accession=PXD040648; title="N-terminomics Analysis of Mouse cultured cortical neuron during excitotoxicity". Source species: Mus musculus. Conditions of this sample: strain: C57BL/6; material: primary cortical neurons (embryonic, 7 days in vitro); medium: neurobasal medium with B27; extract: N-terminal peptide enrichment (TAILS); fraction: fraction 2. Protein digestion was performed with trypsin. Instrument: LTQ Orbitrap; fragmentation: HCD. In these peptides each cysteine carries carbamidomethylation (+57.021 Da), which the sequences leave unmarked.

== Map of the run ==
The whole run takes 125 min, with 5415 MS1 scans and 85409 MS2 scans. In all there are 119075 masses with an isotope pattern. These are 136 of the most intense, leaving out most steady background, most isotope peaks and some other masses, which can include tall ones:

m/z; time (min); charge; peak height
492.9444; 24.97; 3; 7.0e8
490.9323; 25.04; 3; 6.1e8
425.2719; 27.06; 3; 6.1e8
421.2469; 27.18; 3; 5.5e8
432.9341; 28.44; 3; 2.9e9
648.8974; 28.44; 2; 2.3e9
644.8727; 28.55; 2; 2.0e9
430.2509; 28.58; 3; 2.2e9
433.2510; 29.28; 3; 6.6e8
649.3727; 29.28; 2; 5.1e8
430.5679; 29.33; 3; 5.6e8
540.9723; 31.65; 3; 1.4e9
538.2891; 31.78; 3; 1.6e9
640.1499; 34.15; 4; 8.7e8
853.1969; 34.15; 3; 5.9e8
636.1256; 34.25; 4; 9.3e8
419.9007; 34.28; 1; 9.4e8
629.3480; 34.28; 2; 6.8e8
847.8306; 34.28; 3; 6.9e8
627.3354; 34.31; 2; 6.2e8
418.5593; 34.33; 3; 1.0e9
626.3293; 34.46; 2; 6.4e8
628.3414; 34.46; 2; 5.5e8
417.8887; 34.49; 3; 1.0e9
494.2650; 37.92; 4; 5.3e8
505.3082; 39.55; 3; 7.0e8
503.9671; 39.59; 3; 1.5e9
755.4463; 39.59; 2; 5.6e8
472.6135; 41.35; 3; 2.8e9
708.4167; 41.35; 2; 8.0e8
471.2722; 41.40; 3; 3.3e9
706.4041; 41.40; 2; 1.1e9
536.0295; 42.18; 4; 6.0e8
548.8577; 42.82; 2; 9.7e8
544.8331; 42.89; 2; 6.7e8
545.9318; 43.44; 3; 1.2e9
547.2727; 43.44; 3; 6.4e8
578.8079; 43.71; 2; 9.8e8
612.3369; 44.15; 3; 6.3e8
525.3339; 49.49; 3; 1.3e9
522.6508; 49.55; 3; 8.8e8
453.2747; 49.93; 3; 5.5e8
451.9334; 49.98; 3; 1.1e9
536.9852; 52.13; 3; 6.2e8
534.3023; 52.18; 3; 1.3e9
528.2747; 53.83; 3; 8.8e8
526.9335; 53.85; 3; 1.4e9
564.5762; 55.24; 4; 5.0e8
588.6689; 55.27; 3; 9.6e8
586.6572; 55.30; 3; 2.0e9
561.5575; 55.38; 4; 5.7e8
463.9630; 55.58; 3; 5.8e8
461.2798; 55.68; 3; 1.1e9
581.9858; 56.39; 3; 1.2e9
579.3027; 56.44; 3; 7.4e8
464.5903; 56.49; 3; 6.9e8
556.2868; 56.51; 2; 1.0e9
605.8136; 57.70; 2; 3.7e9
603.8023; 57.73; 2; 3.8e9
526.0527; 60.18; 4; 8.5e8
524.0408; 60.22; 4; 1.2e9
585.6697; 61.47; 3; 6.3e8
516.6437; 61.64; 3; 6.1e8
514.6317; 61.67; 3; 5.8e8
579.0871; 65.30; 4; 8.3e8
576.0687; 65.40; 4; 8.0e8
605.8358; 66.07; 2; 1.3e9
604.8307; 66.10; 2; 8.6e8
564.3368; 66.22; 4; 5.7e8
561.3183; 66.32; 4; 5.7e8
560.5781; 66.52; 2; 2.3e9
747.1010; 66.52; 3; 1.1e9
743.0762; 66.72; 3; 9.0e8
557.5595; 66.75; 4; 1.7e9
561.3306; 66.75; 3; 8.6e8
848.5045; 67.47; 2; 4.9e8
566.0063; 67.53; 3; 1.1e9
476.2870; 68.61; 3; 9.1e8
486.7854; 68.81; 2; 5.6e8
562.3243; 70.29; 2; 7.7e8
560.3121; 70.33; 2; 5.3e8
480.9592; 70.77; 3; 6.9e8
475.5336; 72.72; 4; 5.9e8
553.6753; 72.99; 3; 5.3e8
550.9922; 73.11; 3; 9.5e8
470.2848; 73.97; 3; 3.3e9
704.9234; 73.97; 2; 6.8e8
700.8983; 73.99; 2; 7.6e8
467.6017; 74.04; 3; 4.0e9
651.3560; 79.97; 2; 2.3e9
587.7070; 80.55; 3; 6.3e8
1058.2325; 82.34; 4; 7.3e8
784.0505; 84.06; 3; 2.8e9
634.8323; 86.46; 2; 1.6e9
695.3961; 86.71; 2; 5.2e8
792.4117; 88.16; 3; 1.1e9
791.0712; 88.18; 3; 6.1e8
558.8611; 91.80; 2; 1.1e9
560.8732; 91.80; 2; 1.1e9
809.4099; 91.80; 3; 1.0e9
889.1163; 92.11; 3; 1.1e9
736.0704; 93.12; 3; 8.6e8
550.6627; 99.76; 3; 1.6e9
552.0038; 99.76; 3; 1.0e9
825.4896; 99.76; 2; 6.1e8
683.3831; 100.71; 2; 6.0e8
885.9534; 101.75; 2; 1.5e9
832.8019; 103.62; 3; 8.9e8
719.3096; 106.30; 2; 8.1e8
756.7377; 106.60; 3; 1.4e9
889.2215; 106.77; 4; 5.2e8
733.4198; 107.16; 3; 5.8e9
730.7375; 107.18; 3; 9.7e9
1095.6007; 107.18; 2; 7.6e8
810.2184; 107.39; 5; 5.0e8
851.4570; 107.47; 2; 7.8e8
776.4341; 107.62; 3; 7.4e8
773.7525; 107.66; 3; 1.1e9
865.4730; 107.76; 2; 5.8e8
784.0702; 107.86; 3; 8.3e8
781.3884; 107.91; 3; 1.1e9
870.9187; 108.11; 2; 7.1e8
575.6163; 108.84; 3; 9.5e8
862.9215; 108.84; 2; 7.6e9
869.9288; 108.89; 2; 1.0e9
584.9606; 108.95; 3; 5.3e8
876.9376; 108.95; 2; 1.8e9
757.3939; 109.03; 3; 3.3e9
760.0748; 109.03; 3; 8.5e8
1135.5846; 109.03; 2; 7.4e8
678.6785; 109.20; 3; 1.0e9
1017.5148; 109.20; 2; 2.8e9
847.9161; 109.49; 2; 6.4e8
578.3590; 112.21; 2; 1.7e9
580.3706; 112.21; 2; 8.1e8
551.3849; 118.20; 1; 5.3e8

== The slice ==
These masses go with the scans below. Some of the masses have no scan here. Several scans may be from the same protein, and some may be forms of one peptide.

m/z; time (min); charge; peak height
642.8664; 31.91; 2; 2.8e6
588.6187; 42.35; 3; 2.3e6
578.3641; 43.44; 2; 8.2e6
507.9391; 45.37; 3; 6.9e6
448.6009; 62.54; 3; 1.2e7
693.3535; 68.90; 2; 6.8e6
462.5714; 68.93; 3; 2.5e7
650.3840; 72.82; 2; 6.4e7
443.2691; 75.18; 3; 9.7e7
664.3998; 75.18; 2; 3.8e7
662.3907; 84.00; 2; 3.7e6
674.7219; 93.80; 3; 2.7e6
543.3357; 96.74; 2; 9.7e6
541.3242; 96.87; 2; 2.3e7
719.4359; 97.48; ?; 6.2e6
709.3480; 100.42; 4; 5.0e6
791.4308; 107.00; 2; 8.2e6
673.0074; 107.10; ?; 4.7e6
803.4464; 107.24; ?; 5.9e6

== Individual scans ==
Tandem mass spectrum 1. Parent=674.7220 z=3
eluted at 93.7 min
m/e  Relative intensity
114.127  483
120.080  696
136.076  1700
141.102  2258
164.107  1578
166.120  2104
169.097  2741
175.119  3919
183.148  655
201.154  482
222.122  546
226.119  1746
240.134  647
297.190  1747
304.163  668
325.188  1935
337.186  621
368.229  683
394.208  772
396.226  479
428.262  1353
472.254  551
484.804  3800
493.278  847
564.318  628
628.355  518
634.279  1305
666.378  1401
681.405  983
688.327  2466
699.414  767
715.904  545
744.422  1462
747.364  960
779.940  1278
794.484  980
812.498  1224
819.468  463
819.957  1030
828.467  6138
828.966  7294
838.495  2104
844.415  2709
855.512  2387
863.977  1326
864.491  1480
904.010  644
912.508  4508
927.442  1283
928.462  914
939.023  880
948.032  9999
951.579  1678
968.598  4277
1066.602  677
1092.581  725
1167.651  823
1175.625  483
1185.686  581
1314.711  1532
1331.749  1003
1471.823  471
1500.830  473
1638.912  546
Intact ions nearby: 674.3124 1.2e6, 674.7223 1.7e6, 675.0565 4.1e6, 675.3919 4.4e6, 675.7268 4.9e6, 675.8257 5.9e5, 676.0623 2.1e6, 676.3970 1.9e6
What it could be:
* (me2)-VAPAPAGVFTDIPISNIRR (90%)
Matched peaks: 175.119: y1, 855.512: y7, 428.262: y7^2, 968.598: y8, 484.804: y8^2, 1331.749: y11, 666.378: y11^2, 715.904: y12^2, 744.422: y13^2, 779.940: y14^2, 828.467: y15^2, 863.977: y16^2, 912.508: y17^2, 948.032: y18^2, 838.495: b9, 1167.651: b12, 628.355: y5-17, 951.579: y8-17, 1066.602: y9-17, 1314.711: y11-17, 1638.912: y15-17, 819.468: y15-18^2, 819.957: y15-17^2, 904.010: y17-17^2, 939.023: y18-18^2, 141.102: AP-28 internal, 169.097: AP internal, 226.119: PAG internal, 240.134: APA internal, 304.163: GVF internal, 325.188: PAGV internal, 337.186: APAP internal, 394.208: PAPAG internal, 472.254: PAGVF internal, 493.278: PAPAGV internal, 681.405: PISNIR internal, 120.080: imm F, 828.966: y15^2+i

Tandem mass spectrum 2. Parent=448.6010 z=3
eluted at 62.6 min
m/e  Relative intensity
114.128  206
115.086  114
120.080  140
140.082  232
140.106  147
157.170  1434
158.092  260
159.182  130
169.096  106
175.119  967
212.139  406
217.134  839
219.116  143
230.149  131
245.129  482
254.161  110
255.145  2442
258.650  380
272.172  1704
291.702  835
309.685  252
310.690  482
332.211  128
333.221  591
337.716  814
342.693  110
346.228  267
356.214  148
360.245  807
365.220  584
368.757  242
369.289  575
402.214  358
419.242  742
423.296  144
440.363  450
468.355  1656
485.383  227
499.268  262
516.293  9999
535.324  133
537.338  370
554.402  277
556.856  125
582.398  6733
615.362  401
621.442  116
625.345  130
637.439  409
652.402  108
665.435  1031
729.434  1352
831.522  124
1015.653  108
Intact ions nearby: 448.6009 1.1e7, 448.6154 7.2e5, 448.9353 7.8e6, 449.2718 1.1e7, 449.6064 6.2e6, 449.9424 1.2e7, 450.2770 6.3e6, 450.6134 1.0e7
What it could be:
* (me2)-K(me2)LAVNM(ox)VPFPR (90%)
Matched peaks: 175.119: y1, 272.172: y2, 419.242: y3, 516.293: y4, 258.650: y4^2, 615.362: y5, 369.289: b3, 468.355: b4, 582.398: b5, 291.702: b5^2, 729.434: b6, 365.220: b6^2, 158.092: y1-17, 254.161: y2-18, 255.145: y2-17, 402.214: y3-17, 499.268: y4-17, 665.435: b6-64, 356.214: b6-18^2, 157.170: a1, 440.363: a4, 554.402: a5, 217.134: PF-28 internal, 245.129: PF internal, 120.080: imm F

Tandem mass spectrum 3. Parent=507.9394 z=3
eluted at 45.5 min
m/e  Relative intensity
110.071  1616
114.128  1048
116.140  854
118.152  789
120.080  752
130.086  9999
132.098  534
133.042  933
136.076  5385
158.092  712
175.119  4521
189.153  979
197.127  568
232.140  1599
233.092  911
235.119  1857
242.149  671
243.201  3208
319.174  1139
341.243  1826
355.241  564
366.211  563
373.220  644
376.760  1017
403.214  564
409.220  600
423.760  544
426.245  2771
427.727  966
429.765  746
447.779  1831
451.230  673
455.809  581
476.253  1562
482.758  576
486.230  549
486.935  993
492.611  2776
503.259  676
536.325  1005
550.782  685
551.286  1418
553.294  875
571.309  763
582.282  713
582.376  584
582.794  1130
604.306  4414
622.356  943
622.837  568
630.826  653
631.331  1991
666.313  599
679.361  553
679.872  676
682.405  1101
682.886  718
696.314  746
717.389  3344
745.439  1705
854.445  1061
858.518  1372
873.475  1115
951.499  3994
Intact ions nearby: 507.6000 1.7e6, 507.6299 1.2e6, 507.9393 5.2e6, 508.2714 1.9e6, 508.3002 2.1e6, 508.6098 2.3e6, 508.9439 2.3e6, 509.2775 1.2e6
What it could be:
* (me2)-EIAGATPHITAAEGR (90%)
Matched peaks: 175.119: y1, 232.140: y2, 503.259: y5, 604.306: y6, 717.389: y7, 854.445: y8, 427.727: y8^2, 951.499: y9, 476.253: y9^2, 571.309: b6, 403.214: b8^2, 158.092: y1-17, 486.230: y5-17, 553.294: b6-18, 130.086: a1, 235.119: PH internal, 242.149: IAG internal, 110.071: imm H

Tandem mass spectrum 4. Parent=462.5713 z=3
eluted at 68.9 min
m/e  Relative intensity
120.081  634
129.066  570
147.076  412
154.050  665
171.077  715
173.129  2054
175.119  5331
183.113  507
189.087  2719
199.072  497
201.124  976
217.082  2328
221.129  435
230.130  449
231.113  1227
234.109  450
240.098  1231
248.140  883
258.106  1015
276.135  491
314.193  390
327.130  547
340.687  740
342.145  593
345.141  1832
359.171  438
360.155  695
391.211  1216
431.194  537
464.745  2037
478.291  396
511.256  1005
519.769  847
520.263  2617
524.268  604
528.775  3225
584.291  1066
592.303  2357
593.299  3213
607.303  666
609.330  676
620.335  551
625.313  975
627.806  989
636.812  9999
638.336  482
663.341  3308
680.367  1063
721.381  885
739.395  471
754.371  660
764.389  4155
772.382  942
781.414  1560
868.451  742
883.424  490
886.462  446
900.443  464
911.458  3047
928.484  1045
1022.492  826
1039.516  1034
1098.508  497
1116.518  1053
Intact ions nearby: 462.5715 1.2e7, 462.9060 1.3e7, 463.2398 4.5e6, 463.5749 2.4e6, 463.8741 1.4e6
What it could be:
* ISEQFTAMFRR (99%)
Matched peaks: 175.119: y1, 478.291: y3, 609.330: y4, 680.367: y5, 340.687: y5^2, 781.414: y6, 391.211: y6^2, 928.484: y7, 464.745: y7^2, 528.775: y8^2, 593.299: y9^2, 636.812: y10^2, 201.124: b2, 314.193: y2-17, 592.303: y4-17, 663.341: y5-17, 764.389: y6-17, 911.458: y7-17, 1039.516: y8-17, 519.769: y8-18^2, 520.263: y8-17^2, 584.291: y9-18^2, 627.806: y10-18^2, 183.113: b2-18, 173.129: a2, 189.087: SE-28 internal, 199.072: SE-18 internal, 217.082: SE internal, 240.098: EQ-18 internal, 248.140: QF-28 internal, 258.106: EQ internal, 276.135: QF internal, 327.130: SEQ-18 internal, 345.141: SEQ internal, 120.081: imm F

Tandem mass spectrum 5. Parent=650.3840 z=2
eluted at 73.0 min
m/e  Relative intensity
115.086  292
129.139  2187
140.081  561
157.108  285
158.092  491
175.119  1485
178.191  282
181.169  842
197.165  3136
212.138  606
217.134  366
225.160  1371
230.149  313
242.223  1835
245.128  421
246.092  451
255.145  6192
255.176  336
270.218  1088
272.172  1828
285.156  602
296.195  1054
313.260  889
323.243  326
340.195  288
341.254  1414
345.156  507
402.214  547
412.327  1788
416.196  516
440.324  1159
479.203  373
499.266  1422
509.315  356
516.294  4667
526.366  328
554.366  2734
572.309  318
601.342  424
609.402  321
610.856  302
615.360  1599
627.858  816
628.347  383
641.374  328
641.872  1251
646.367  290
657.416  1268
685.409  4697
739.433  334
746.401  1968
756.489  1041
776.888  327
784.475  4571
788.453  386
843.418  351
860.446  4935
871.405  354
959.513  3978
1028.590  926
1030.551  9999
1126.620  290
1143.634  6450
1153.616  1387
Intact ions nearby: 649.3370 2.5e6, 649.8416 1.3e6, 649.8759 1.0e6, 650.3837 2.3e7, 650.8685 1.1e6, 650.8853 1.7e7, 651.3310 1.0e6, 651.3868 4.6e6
Compared with scan 2, this peptide measures about 44.03 Da lighter. Shared peaks include that scan's y1, y2, y4 and y5. Shifted by that mass: scan 2's b6 to 685.409.
What it could be:
* K(me2)LAVNMVPFPR (65%)
* (me2)-KLAVNMVPFPR (25%)
The peaks do not settle the modification site.
Matched peaks (top candidate): 175.119: y1, 272.172: y2, 516.294: y4, 615.360: y5, 746.401: y6, 860.446: y7, 959.513: y8, 1030.551: y9, 1143.634: y10, 270.218: b2, 341.254: b3, 440.324: b4, 554.366: b5, 685.409: b6, 784.475: b7, 1028.590: b9, 157.108: y1-18, 158.092: y1-17, 255.145: y2-17, 402.214: y3-17, 499.266: y4-17, 843.418: y7-17, 323.243: b3-18, 129.139: a1, 242.223: a2, 313.260: a3, 412.327: a4, 657.416: a6, 641.374: precursor-18^2, 641.872: precursor-17^2, 217.134: PF-28 internal, 245.128: PF internal, 246.092: NM internal, 285.156: AVN internal, 416.196: AVNM internal

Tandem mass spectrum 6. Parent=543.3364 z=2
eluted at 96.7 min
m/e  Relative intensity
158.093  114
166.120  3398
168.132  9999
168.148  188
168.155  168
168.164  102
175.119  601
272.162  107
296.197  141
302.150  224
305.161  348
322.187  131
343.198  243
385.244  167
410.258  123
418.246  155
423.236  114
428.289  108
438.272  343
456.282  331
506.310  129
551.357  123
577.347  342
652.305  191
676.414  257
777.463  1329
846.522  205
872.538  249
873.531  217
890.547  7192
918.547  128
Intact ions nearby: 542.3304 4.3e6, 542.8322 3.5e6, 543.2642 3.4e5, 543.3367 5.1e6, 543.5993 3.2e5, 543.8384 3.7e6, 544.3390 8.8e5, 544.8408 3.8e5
What it could be:
* (me2+4)-YLTVAAIFR (90%)
Matched peaks: 175.119: y1, 322.187: y2, 506.310: y4, 577.347: y5, 676.414: y6, 777.463: y7, 890.547: y8, 410.258: b3, 158.093: y1-17, 305.161: y2-17, 418.246: y3-17, 872.538: y8-18, 168.132: a1, 272.162: TVA internal, 343.198: TVAA internal, 385.244: LTVA internal

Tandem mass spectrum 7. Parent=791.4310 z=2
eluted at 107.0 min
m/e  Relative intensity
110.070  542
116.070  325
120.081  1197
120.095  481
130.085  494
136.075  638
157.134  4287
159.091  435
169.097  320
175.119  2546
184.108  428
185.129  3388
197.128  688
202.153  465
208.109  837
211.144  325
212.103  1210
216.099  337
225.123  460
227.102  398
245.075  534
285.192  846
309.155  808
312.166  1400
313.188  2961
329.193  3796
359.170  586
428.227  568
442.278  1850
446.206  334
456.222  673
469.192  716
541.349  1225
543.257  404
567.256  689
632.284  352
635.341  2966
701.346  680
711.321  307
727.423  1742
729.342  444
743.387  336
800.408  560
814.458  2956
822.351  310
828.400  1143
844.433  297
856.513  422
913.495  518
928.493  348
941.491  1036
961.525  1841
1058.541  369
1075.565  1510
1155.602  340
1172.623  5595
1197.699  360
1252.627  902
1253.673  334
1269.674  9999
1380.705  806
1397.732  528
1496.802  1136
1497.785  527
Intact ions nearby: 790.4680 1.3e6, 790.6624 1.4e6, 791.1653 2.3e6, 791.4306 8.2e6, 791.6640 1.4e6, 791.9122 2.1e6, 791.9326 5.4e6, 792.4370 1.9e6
What it could be:
* (me2)-GVQPPNFSWVLPGR (90%)
Matched peaks: 175.119: y1, 329.193: y3, 442.278: y4, 541.349: y5, 727.423: y6, 814.458: y7, 961.525: y8, 1075.565: y9, 1172.623: y10, 1269.674: y11, 635.341: y11^2, 1397.732: y12, 1496.802: y13, 185.129: b2, 313.188: b3, 1253.673: b11, 312.166: y3-17, 1058.541: y9-17, 1155.602: y10-17, 1380.705: y12-17, 157.134: a2, 285.192: a3, 184.108: PN-28 internal, 211.144: LP internal, 212.103: PN internal, 309.155: PPN internal, 359.170: PNF internal, 446.206: PNFS internal, 456.222: PPNF internal, 543.257: PPNFS internal, 632.284: PNFSW internal, 120.081: imm F, 159.091: imm W

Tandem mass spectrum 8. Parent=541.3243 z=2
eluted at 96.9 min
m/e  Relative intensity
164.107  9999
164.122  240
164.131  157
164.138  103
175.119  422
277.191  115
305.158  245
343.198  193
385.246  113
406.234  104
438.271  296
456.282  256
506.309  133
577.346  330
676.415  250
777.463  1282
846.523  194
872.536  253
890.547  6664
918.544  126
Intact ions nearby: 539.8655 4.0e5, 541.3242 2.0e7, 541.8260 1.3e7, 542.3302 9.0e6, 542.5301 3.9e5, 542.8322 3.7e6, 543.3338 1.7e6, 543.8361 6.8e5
Relative to scan 6, this peptide measures about 4.02 Da lighter. Recurring here: that scan's y1, y4, y5, y6, y7 and y8. Moved by the same mass: scan 6's b3 to 406.234.
What it could be:
* (me2)-YLTVAAIFR (90%)
Matched peaks: 175.119: y1, 506.309: y4, 577.346: y5, 676.415: y6, 777.463: y7, 890.547: y8, 406.234: b3, 305.158: y2-17, 872.536: y8-18, 164.107: a1, 277.191: a2, 343.198: TVAA internal, 385.246: LTVA internal

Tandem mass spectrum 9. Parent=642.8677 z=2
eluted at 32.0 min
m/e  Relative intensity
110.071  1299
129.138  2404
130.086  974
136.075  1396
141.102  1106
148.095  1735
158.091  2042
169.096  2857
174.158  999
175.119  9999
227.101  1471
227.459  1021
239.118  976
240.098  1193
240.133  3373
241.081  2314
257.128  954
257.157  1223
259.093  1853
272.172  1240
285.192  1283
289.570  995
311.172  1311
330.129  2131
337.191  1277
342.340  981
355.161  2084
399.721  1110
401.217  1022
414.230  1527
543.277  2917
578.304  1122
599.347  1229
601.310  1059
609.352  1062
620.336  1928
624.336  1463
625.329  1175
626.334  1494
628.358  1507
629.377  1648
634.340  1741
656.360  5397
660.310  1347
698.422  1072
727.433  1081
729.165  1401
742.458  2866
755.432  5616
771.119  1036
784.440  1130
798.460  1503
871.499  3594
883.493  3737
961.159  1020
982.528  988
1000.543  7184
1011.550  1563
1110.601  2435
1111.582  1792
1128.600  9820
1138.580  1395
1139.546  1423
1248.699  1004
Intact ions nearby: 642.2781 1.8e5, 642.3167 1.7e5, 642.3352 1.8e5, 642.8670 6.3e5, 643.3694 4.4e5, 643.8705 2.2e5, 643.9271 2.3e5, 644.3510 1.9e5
What it could be:
* K(me2)QEELVQQVR (80%)
* (me2)-KQEELVQQVR (10%)
The peaks do not settle the modification site.
Matched peaks (top candidate): 175.119: y1, 629.377: y5, 742.458: y6, 871.499: y7, 1000.543: y8, 1128.600: y9, 285.192: b2, 414.230: b3, 543.277: b4, 656.360: b5, 755.432: b6, 883.493: b7, 1011.550: b8, 1110.601: b9, 158.091: y1-17, 257.157: y2-17, 982.528: y8-18, 1111.582: y9-17, 129.138: a1, 727.433: a6, 241.081: EE-18 internal, 259.093: EE internal

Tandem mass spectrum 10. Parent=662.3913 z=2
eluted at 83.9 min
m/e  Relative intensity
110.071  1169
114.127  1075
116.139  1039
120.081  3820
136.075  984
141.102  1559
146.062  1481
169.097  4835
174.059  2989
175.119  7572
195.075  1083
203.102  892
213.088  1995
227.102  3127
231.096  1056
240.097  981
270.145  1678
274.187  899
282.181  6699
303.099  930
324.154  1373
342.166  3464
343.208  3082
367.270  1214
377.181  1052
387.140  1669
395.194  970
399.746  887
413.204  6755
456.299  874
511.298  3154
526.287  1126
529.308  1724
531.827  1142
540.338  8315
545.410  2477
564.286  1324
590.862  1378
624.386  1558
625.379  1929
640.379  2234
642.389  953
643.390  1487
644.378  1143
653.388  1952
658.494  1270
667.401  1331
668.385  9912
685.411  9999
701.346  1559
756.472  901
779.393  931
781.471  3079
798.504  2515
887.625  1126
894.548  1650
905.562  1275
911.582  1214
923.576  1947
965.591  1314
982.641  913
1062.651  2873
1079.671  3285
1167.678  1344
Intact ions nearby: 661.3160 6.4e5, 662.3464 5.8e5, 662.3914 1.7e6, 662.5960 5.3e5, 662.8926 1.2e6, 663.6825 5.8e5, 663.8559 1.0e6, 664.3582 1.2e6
What it could be:
* (ac)-TTPALLPLSGRR (99%)
Matched peaks: 175.119: y1, 685.411: y6, 343.208: y6^2, 911.582: y8, 1079.671: y10, 540.338: y10^2, 590.862: y11^2, 342.166: b3, 413.204: b4, 526.287: b5, 667.401: y6-18, 668.385: y6-17, 781.471: y7-17, 894.548: y8-17, 965.591: y9-17, 1062.651: y10-17, 531.827: y10-17^2, 227.102: b2-18, 324.154: b3-18, 395.194: b4-18, 653.388: precursor-18^2, 141.102: PA-28 internal, 169.097: PA internal, 270.145: TPA internal, 282.181: PAL internal, 511.298: PLSGR internal

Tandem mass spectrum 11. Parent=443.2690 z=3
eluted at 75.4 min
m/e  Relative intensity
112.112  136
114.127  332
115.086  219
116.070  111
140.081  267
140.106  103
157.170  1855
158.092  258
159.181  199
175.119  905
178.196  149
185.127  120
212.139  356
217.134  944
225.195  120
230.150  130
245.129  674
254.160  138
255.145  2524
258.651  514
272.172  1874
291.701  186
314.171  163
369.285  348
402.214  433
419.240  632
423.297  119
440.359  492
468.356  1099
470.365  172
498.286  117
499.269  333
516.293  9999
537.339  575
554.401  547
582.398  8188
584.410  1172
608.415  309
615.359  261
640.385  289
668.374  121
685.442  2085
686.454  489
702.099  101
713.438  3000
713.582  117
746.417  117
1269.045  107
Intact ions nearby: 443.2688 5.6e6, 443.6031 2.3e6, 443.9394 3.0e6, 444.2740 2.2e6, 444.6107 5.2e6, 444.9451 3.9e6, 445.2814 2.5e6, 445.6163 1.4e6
Compared with scan 2, this peptide measures about 16.00 Da lighter. Shared peaks include that scan's b5, b5^2, y1, y2, y3, y4, y4^2 and y5. Moved by the same mass: that scan's b6 to 713.438.
What it could be:
* (me2)-K(me2)LAVNMVPFPR (90%)
Matched peaks: 175.119: y1, 272.172: y2, 419.240: y3, 516.293: y4, 258.651: y4^2, 615.359: y5, 369.285: b3, 468.356: b4, 582.398: b5, 291.701: b5^2, 713.438: b6, 158.092: y1-17, 254.160: y2-18, 255.145: y2-17, 402.214: y3-17, 498.286: y4-18, 499.269: y4-17, 157.170: a1, 440.359: a4, 554.401: a5, 685.442: a6, 185.127: LA internal, 217.134: PF-28 internal, 245.129: PF internal

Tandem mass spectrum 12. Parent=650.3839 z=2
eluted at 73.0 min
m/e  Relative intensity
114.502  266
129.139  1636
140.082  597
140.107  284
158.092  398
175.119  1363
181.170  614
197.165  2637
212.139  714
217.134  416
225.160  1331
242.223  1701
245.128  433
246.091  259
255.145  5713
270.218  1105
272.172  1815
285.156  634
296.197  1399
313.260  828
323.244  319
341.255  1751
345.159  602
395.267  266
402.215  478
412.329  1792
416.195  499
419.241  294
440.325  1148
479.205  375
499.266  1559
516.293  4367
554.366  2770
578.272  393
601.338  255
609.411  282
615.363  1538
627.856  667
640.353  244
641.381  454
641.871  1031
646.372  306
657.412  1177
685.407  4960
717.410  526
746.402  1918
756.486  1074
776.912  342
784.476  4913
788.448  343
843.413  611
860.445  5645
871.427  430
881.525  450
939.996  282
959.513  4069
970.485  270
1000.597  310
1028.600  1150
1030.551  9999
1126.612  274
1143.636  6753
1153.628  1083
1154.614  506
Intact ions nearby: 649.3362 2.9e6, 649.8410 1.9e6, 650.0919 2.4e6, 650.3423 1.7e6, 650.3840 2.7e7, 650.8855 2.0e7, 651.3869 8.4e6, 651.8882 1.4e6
Against scan 11, this peptide measures about 28.03 Da lighter. The peaks in common include that scan's y1, y2, y3, y4 and y5. Moved by the same mass: scan 11's b3 to 341.255, b4 to 440.325, b5 to 554.366, b6 to 685.407.
What it could be:
* K(me2)LAVNMVPFPR (65%)
* (me2)-KLAVNMVPFPR (25%)
The peaks do not settle the modification site.
Matched peaks (top candidate): 175.119: y1, 272.172: y2, 419.241: y3, 516.293: y4, 615.363: y5, 746.402: y6, 860.445: y7, 959.513: y8, 1030.551: y9, 1143.636: y10, 270.218: b2, 341.255: b3, 440.325: b4, 554.366: b5, 685.407: b6, 784.476: b7, 881.525: b8, 1028.600: b9, 158.092: y1-17, 255.145: y2-17, 402.215: y3-17, 499.266: y4-17, 843.413: y7-17, 1126.612: y10-17, 323.244: b3-18, 129.139: a1, 242.223: a2, 313.260: a3, 412.329: a4, 657.412: a6, 756.486: a7, 1000.597: a9, 641.381: precursor-18^2, 641.871: precursor-17^2, 217.134: PF-28 internal, 245.128: PF internal, 246.091: NM internal, 285.156: AVN internal, 345.159: VNM internal, 416.195: AVNM internal

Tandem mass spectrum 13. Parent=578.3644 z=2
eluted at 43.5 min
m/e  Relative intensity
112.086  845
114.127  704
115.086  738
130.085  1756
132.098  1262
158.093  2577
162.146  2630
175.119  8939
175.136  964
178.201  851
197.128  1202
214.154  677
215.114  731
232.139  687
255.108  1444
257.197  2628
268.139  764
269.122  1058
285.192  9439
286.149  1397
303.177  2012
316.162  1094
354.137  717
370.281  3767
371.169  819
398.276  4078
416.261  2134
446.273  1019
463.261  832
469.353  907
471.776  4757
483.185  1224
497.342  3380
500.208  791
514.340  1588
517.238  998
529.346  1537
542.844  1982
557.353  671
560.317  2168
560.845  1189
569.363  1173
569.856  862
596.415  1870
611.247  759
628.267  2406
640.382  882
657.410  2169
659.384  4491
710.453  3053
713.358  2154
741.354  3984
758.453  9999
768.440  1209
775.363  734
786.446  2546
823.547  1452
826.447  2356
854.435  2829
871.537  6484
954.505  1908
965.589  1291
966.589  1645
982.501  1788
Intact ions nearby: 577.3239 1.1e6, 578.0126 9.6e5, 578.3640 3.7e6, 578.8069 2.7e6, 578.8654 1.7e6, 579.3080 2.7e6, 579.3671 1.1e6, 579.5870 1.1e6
What it could be:
* AGK(me2)IVVNLTGR (90%)
Matched peaks: 175.119: y1, 232.139: y2, 446.273: y4, 560.317: y5, 659.384: y6, 758.453: y7, 871.537: y8, 514.340: y9^2, 542.844: y10^2, 285.192: b3, 398.276: b4, 497.342: b5, 596.415: b6, 710.453: b7, 823.547: b8, 158.093: y1-17, 215.114: y2-17, 316.162: y3-17, 257.197: a3, 370.281: a4, 469.353: a5, 569.363: precursor-18^2, 569.856: precursor-17^2, 214.154: GK(me2) internal, 112.086: imm R-17

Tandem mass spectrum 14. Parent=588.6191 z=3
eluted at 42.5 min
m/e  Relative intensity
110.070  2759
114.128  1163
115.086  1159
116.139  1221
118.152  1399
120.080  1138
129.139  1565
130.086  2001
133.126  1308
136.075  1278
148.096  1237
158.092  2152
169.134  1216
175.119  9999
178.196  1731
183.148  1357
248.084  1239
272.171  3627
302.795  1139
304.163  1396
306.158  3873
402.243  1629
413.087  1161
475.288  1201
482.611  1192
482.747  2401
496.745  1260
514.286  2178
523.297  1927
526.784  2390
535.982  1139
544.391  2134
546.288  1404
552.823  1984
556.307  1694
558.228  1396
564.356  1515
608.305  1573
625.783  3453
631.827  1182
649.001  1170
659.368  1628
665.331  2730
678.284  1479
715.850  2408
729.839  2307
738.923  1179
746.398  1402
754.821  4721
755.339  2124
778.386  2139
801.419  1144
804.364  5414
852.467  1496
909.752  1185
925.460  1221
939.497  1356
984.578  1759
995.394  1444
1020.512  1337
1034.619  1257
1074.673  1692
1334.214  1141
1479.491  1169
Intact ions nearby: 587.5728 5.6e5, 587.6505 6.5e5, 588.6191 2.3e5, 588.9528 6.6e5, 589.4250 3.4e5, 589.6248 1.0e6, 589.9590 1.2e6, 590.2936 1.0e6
What it could be:
* K(me2)VEEVRDAMENEMR (55%)
* (me2)-KVEEVRDAMENEMR (35%)
The peaks do not settle the modification site.
Matched peaks (top candidate): 175.119: y1, 306.158: y2, 678.284: y5, 995.394: y8, 625.783: y10^2, 754.821: y12^2, 804.364: y13^2, 514.286: b4, 608.305: b10^2, 665.331: b11^2, 729.839: b12^2, 158.092: y1-17, 129.139: a1

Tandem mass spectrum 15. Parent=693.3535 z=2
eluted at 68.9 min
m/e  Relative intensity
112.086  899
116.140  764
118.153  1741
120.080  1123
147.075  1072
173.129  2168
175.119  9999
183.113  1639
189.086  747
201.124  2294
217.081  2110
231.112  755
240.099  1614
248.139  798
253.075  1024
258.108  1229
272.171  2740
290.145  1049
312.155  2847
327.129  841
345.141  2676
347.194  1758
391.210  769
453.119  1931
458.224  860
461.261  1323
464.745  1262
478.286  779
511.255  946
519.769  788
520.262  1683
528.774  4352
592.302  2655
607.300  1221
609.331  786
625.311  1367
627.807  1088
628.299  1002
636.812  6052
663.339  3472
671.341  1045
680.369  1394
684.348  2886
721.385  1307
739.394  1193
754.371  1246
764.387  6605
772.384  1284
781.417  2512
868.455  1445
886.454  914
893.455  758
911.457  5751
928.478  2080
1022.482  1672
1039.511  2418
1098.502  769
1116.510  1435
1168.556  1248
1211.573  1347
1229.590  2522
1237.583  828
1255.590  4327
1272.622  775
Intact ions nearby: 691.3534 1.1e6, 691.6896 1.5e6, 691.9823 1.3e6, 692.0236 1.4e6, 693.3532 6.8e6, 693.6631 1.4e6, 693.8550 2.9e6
The same neutral mass as scan 4, at another charge and at about the same time. Shared peaks include that scan's y4, y5, y6, y6^2, y7, y7^2, y8^2 and y10^2.
What it could be:
* ISEQFTAMFRR (99%)
Matched peaks: 175.119: y1, 478.286: y3, 609.331: y4, 680.369: y5, 781.417: y6, 391.210: y6^2, 928.478: y7, 464.745: y7^2, 528.774: y8^2, 1272.622: y10, 636.812: y10^2, 201.124: b2, 458.224: b4, 1211.573: b10, 461.261: y3-17, 592.302: y4-17, 663.339: y5-17, 764.387: y6-17, 911.457: y7-17, 1039.511: y8-17, 519.769: y8-18^2, 520.262: y8-17^2, 1168.556: y9-17, 1255.590: y10-17, 627.807: y10-18^2, 628.299: y10-17^2, 183.113: b2-18, 312.155: b3-18, 173.129: a2, 684.348: precursor-18^2, 189.086: SE-28 internal, 217.081: SE internal, 240.099: EQ-18 internal, 258.108: EQ internal, 327.129: SEQ-18 internal, 345.141: SEQ internal, 112.086: imm R-17, 120.080: imm F

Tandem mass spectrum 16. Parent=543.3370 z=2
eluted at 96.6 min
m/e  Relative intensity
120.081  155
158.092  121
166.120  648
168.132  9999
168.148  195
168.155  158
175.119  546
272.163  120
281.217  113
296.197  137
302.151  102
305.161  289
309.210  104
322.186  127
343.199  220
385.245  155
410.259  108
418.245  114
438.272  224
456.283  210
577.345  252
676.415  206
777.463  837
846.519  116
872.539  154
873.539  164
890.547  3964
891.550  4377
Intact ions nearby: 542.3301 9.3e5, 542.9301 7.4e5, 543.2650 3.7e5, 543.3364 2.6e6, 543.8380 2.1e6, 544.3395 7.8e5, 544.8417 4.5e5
The same precursor as scan 6 and at about the same time. Recurring here: that scan's b3, y1, y2, y5, y6, y7 and y8.
What it could be:
* (me2+4)-YLTVAAIFR (90%)
Matched peaks: 175.119: y1, 322.186: y2, 577.345: y5, 676.415: y6, 777.463: y7, 890.547: y8, 309.210: b2, 410.259: b3, 158.092: y1-17, 305.161: y2-17, 418.245: y3-17, 872.539: y8-18, 168.132: a1, 281.217: a2, 272.163: TVA internal, 343.199: TVAA internal, 385.245: LTVA internal, 120.081: imm F, 873.539: y8-18+i, 891.550: y8+i

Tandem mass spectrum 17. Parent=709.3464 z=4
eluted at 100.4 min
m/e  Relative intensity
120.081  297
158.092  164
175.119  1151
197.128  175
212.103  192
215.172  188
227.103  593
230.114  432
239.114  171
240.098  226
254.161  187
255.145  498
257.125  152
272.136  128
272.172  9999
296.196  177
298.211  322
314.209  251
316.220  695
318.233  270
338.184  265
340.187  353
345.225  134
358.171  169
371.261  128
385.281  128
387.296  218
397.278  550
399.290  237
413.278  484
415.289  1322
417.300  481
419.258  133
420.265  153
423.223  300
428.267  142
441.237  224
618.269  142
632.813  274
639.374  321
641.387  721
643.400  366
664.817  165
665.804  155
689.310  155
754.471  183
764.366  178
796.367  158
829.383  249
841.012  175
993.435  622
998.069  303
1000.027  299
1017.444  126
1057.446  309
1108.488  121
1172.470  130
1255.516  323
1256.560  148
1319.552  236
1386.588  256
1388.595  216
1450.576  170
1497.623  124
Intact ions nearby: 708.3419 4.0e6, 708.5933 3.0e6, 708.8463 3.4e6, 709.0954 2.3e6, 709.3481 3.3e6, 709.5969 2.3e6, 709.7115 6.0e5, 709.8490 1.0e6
What it could be:
* (me2+4)-ALTVPELTQQMFDSK(me2+4)NMM(ox)AACDPR (25%)
* (me2+4)-ALTVPELTQQMFDSK(me2+4)NM(ox)MAACDPR (10%)
The peaks do not settle the modification site.
Matched peaks (top candidate): 175.119: y1, 272.172: y2, 618.269: y5, 689.310: y6, 664.817: y11^2, 318.233: b3, 417.300: b4, 643.400: b6, 1000.027: b17^2, 158.092: y1-17, 254.161: y2-18, 255.145: y2-17, 632.813: y11-64^2, 399.290: b4-18, 197.128: VP internal, 212.103: TQ-18 internal, 227.103: PE internal, 230.114: TQ internal, 257.125: QQ internal, 296.196: LTV-18 internal, 314.209: LTV internal, 340.187: PEL internal, 358.171: TQQ internal, 441.237: PELT internal, 120.081: imm F

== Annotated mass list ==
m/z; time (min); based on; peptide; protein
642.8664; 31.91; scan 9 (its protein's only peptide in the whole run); K(me2)QEELVQQVR (site uncertain); Mbd3 (rests on one peptide)
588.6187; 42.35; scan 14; K(me2)VEEVRDAMENEMR (site uncertain); Immt
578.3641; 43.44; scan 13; AGK(me2)IVVNLTGR; Rps15a
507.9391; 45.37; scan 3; (me2)-EIAGATPHITAAEGR; Immt
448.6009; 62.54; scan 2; (me2)-K(me2)LAVNM(ox)VPFPR; Tubb2a (or a close relative)
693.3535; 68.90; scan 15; ISEQFTAMFRR; Tubb2a (or a close relative)
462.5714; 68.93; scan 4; ISEQFTAMFRR; Tubb2a (or a close relative)
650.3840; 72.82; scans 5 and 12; K(me2)LAVNMVPFPR (site uncertain); Tubb2a (or a close relative)
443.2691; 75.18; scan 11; (me2)-K(me2)LAVNMVPFPR; Tubb2a (or a close relative)
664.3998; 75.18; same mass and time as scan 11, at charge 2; (me2)-K(me2)LAVNMVPFPR; Tubb2a (or a close relative)
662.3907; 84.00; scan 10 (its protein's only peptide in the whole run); (ac)-TTPALLPLSGRR; Man1a2 (rests on one peptide)
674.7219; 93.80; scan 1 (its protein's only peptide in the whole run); (me2)-VAPAPAGVFTDIPISNIRR; Dlat (rests on one peptide)
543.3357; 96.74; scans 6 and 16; (me2+4)-YLTVAAIFR; Tubb2a (or a close relative)
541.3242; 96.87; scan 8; (me2)-YLTVAAIFR; Tubb2a (or a close relative)
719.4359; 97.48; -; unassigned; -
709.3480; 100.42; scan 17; (me2+4)-ALTVPELTQQMFDSK(me2+4)NMM(ox)AACDPR (only a guess); Tubb2a (or a close relative), if the peptide is right
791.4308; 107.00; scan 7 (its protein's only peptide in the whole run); (me2)-GVQPPNFSWVLPGR; Dusp23 (rests on one peptide)
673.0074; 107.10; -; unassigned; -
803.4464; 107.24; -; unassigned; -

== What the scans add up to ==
- Scans 2, 4, 5, 6, 8, 11, 12, 15 and 16: 3 peptides of Tubulin beta-2A chain (Tubb2a, Q7TMM9). These scans cover residues 252-262, 310-318 and 381-391 of its 445 residues. Each could also come from a close relative. Scan 17 may belong here too.
- Scans 3 and 14: 2 peptides of MICOS complex subunit Mic60 (Immt, Q8CAQ8). These scans cover residues 315-329 and 466-479 of its 757 residues.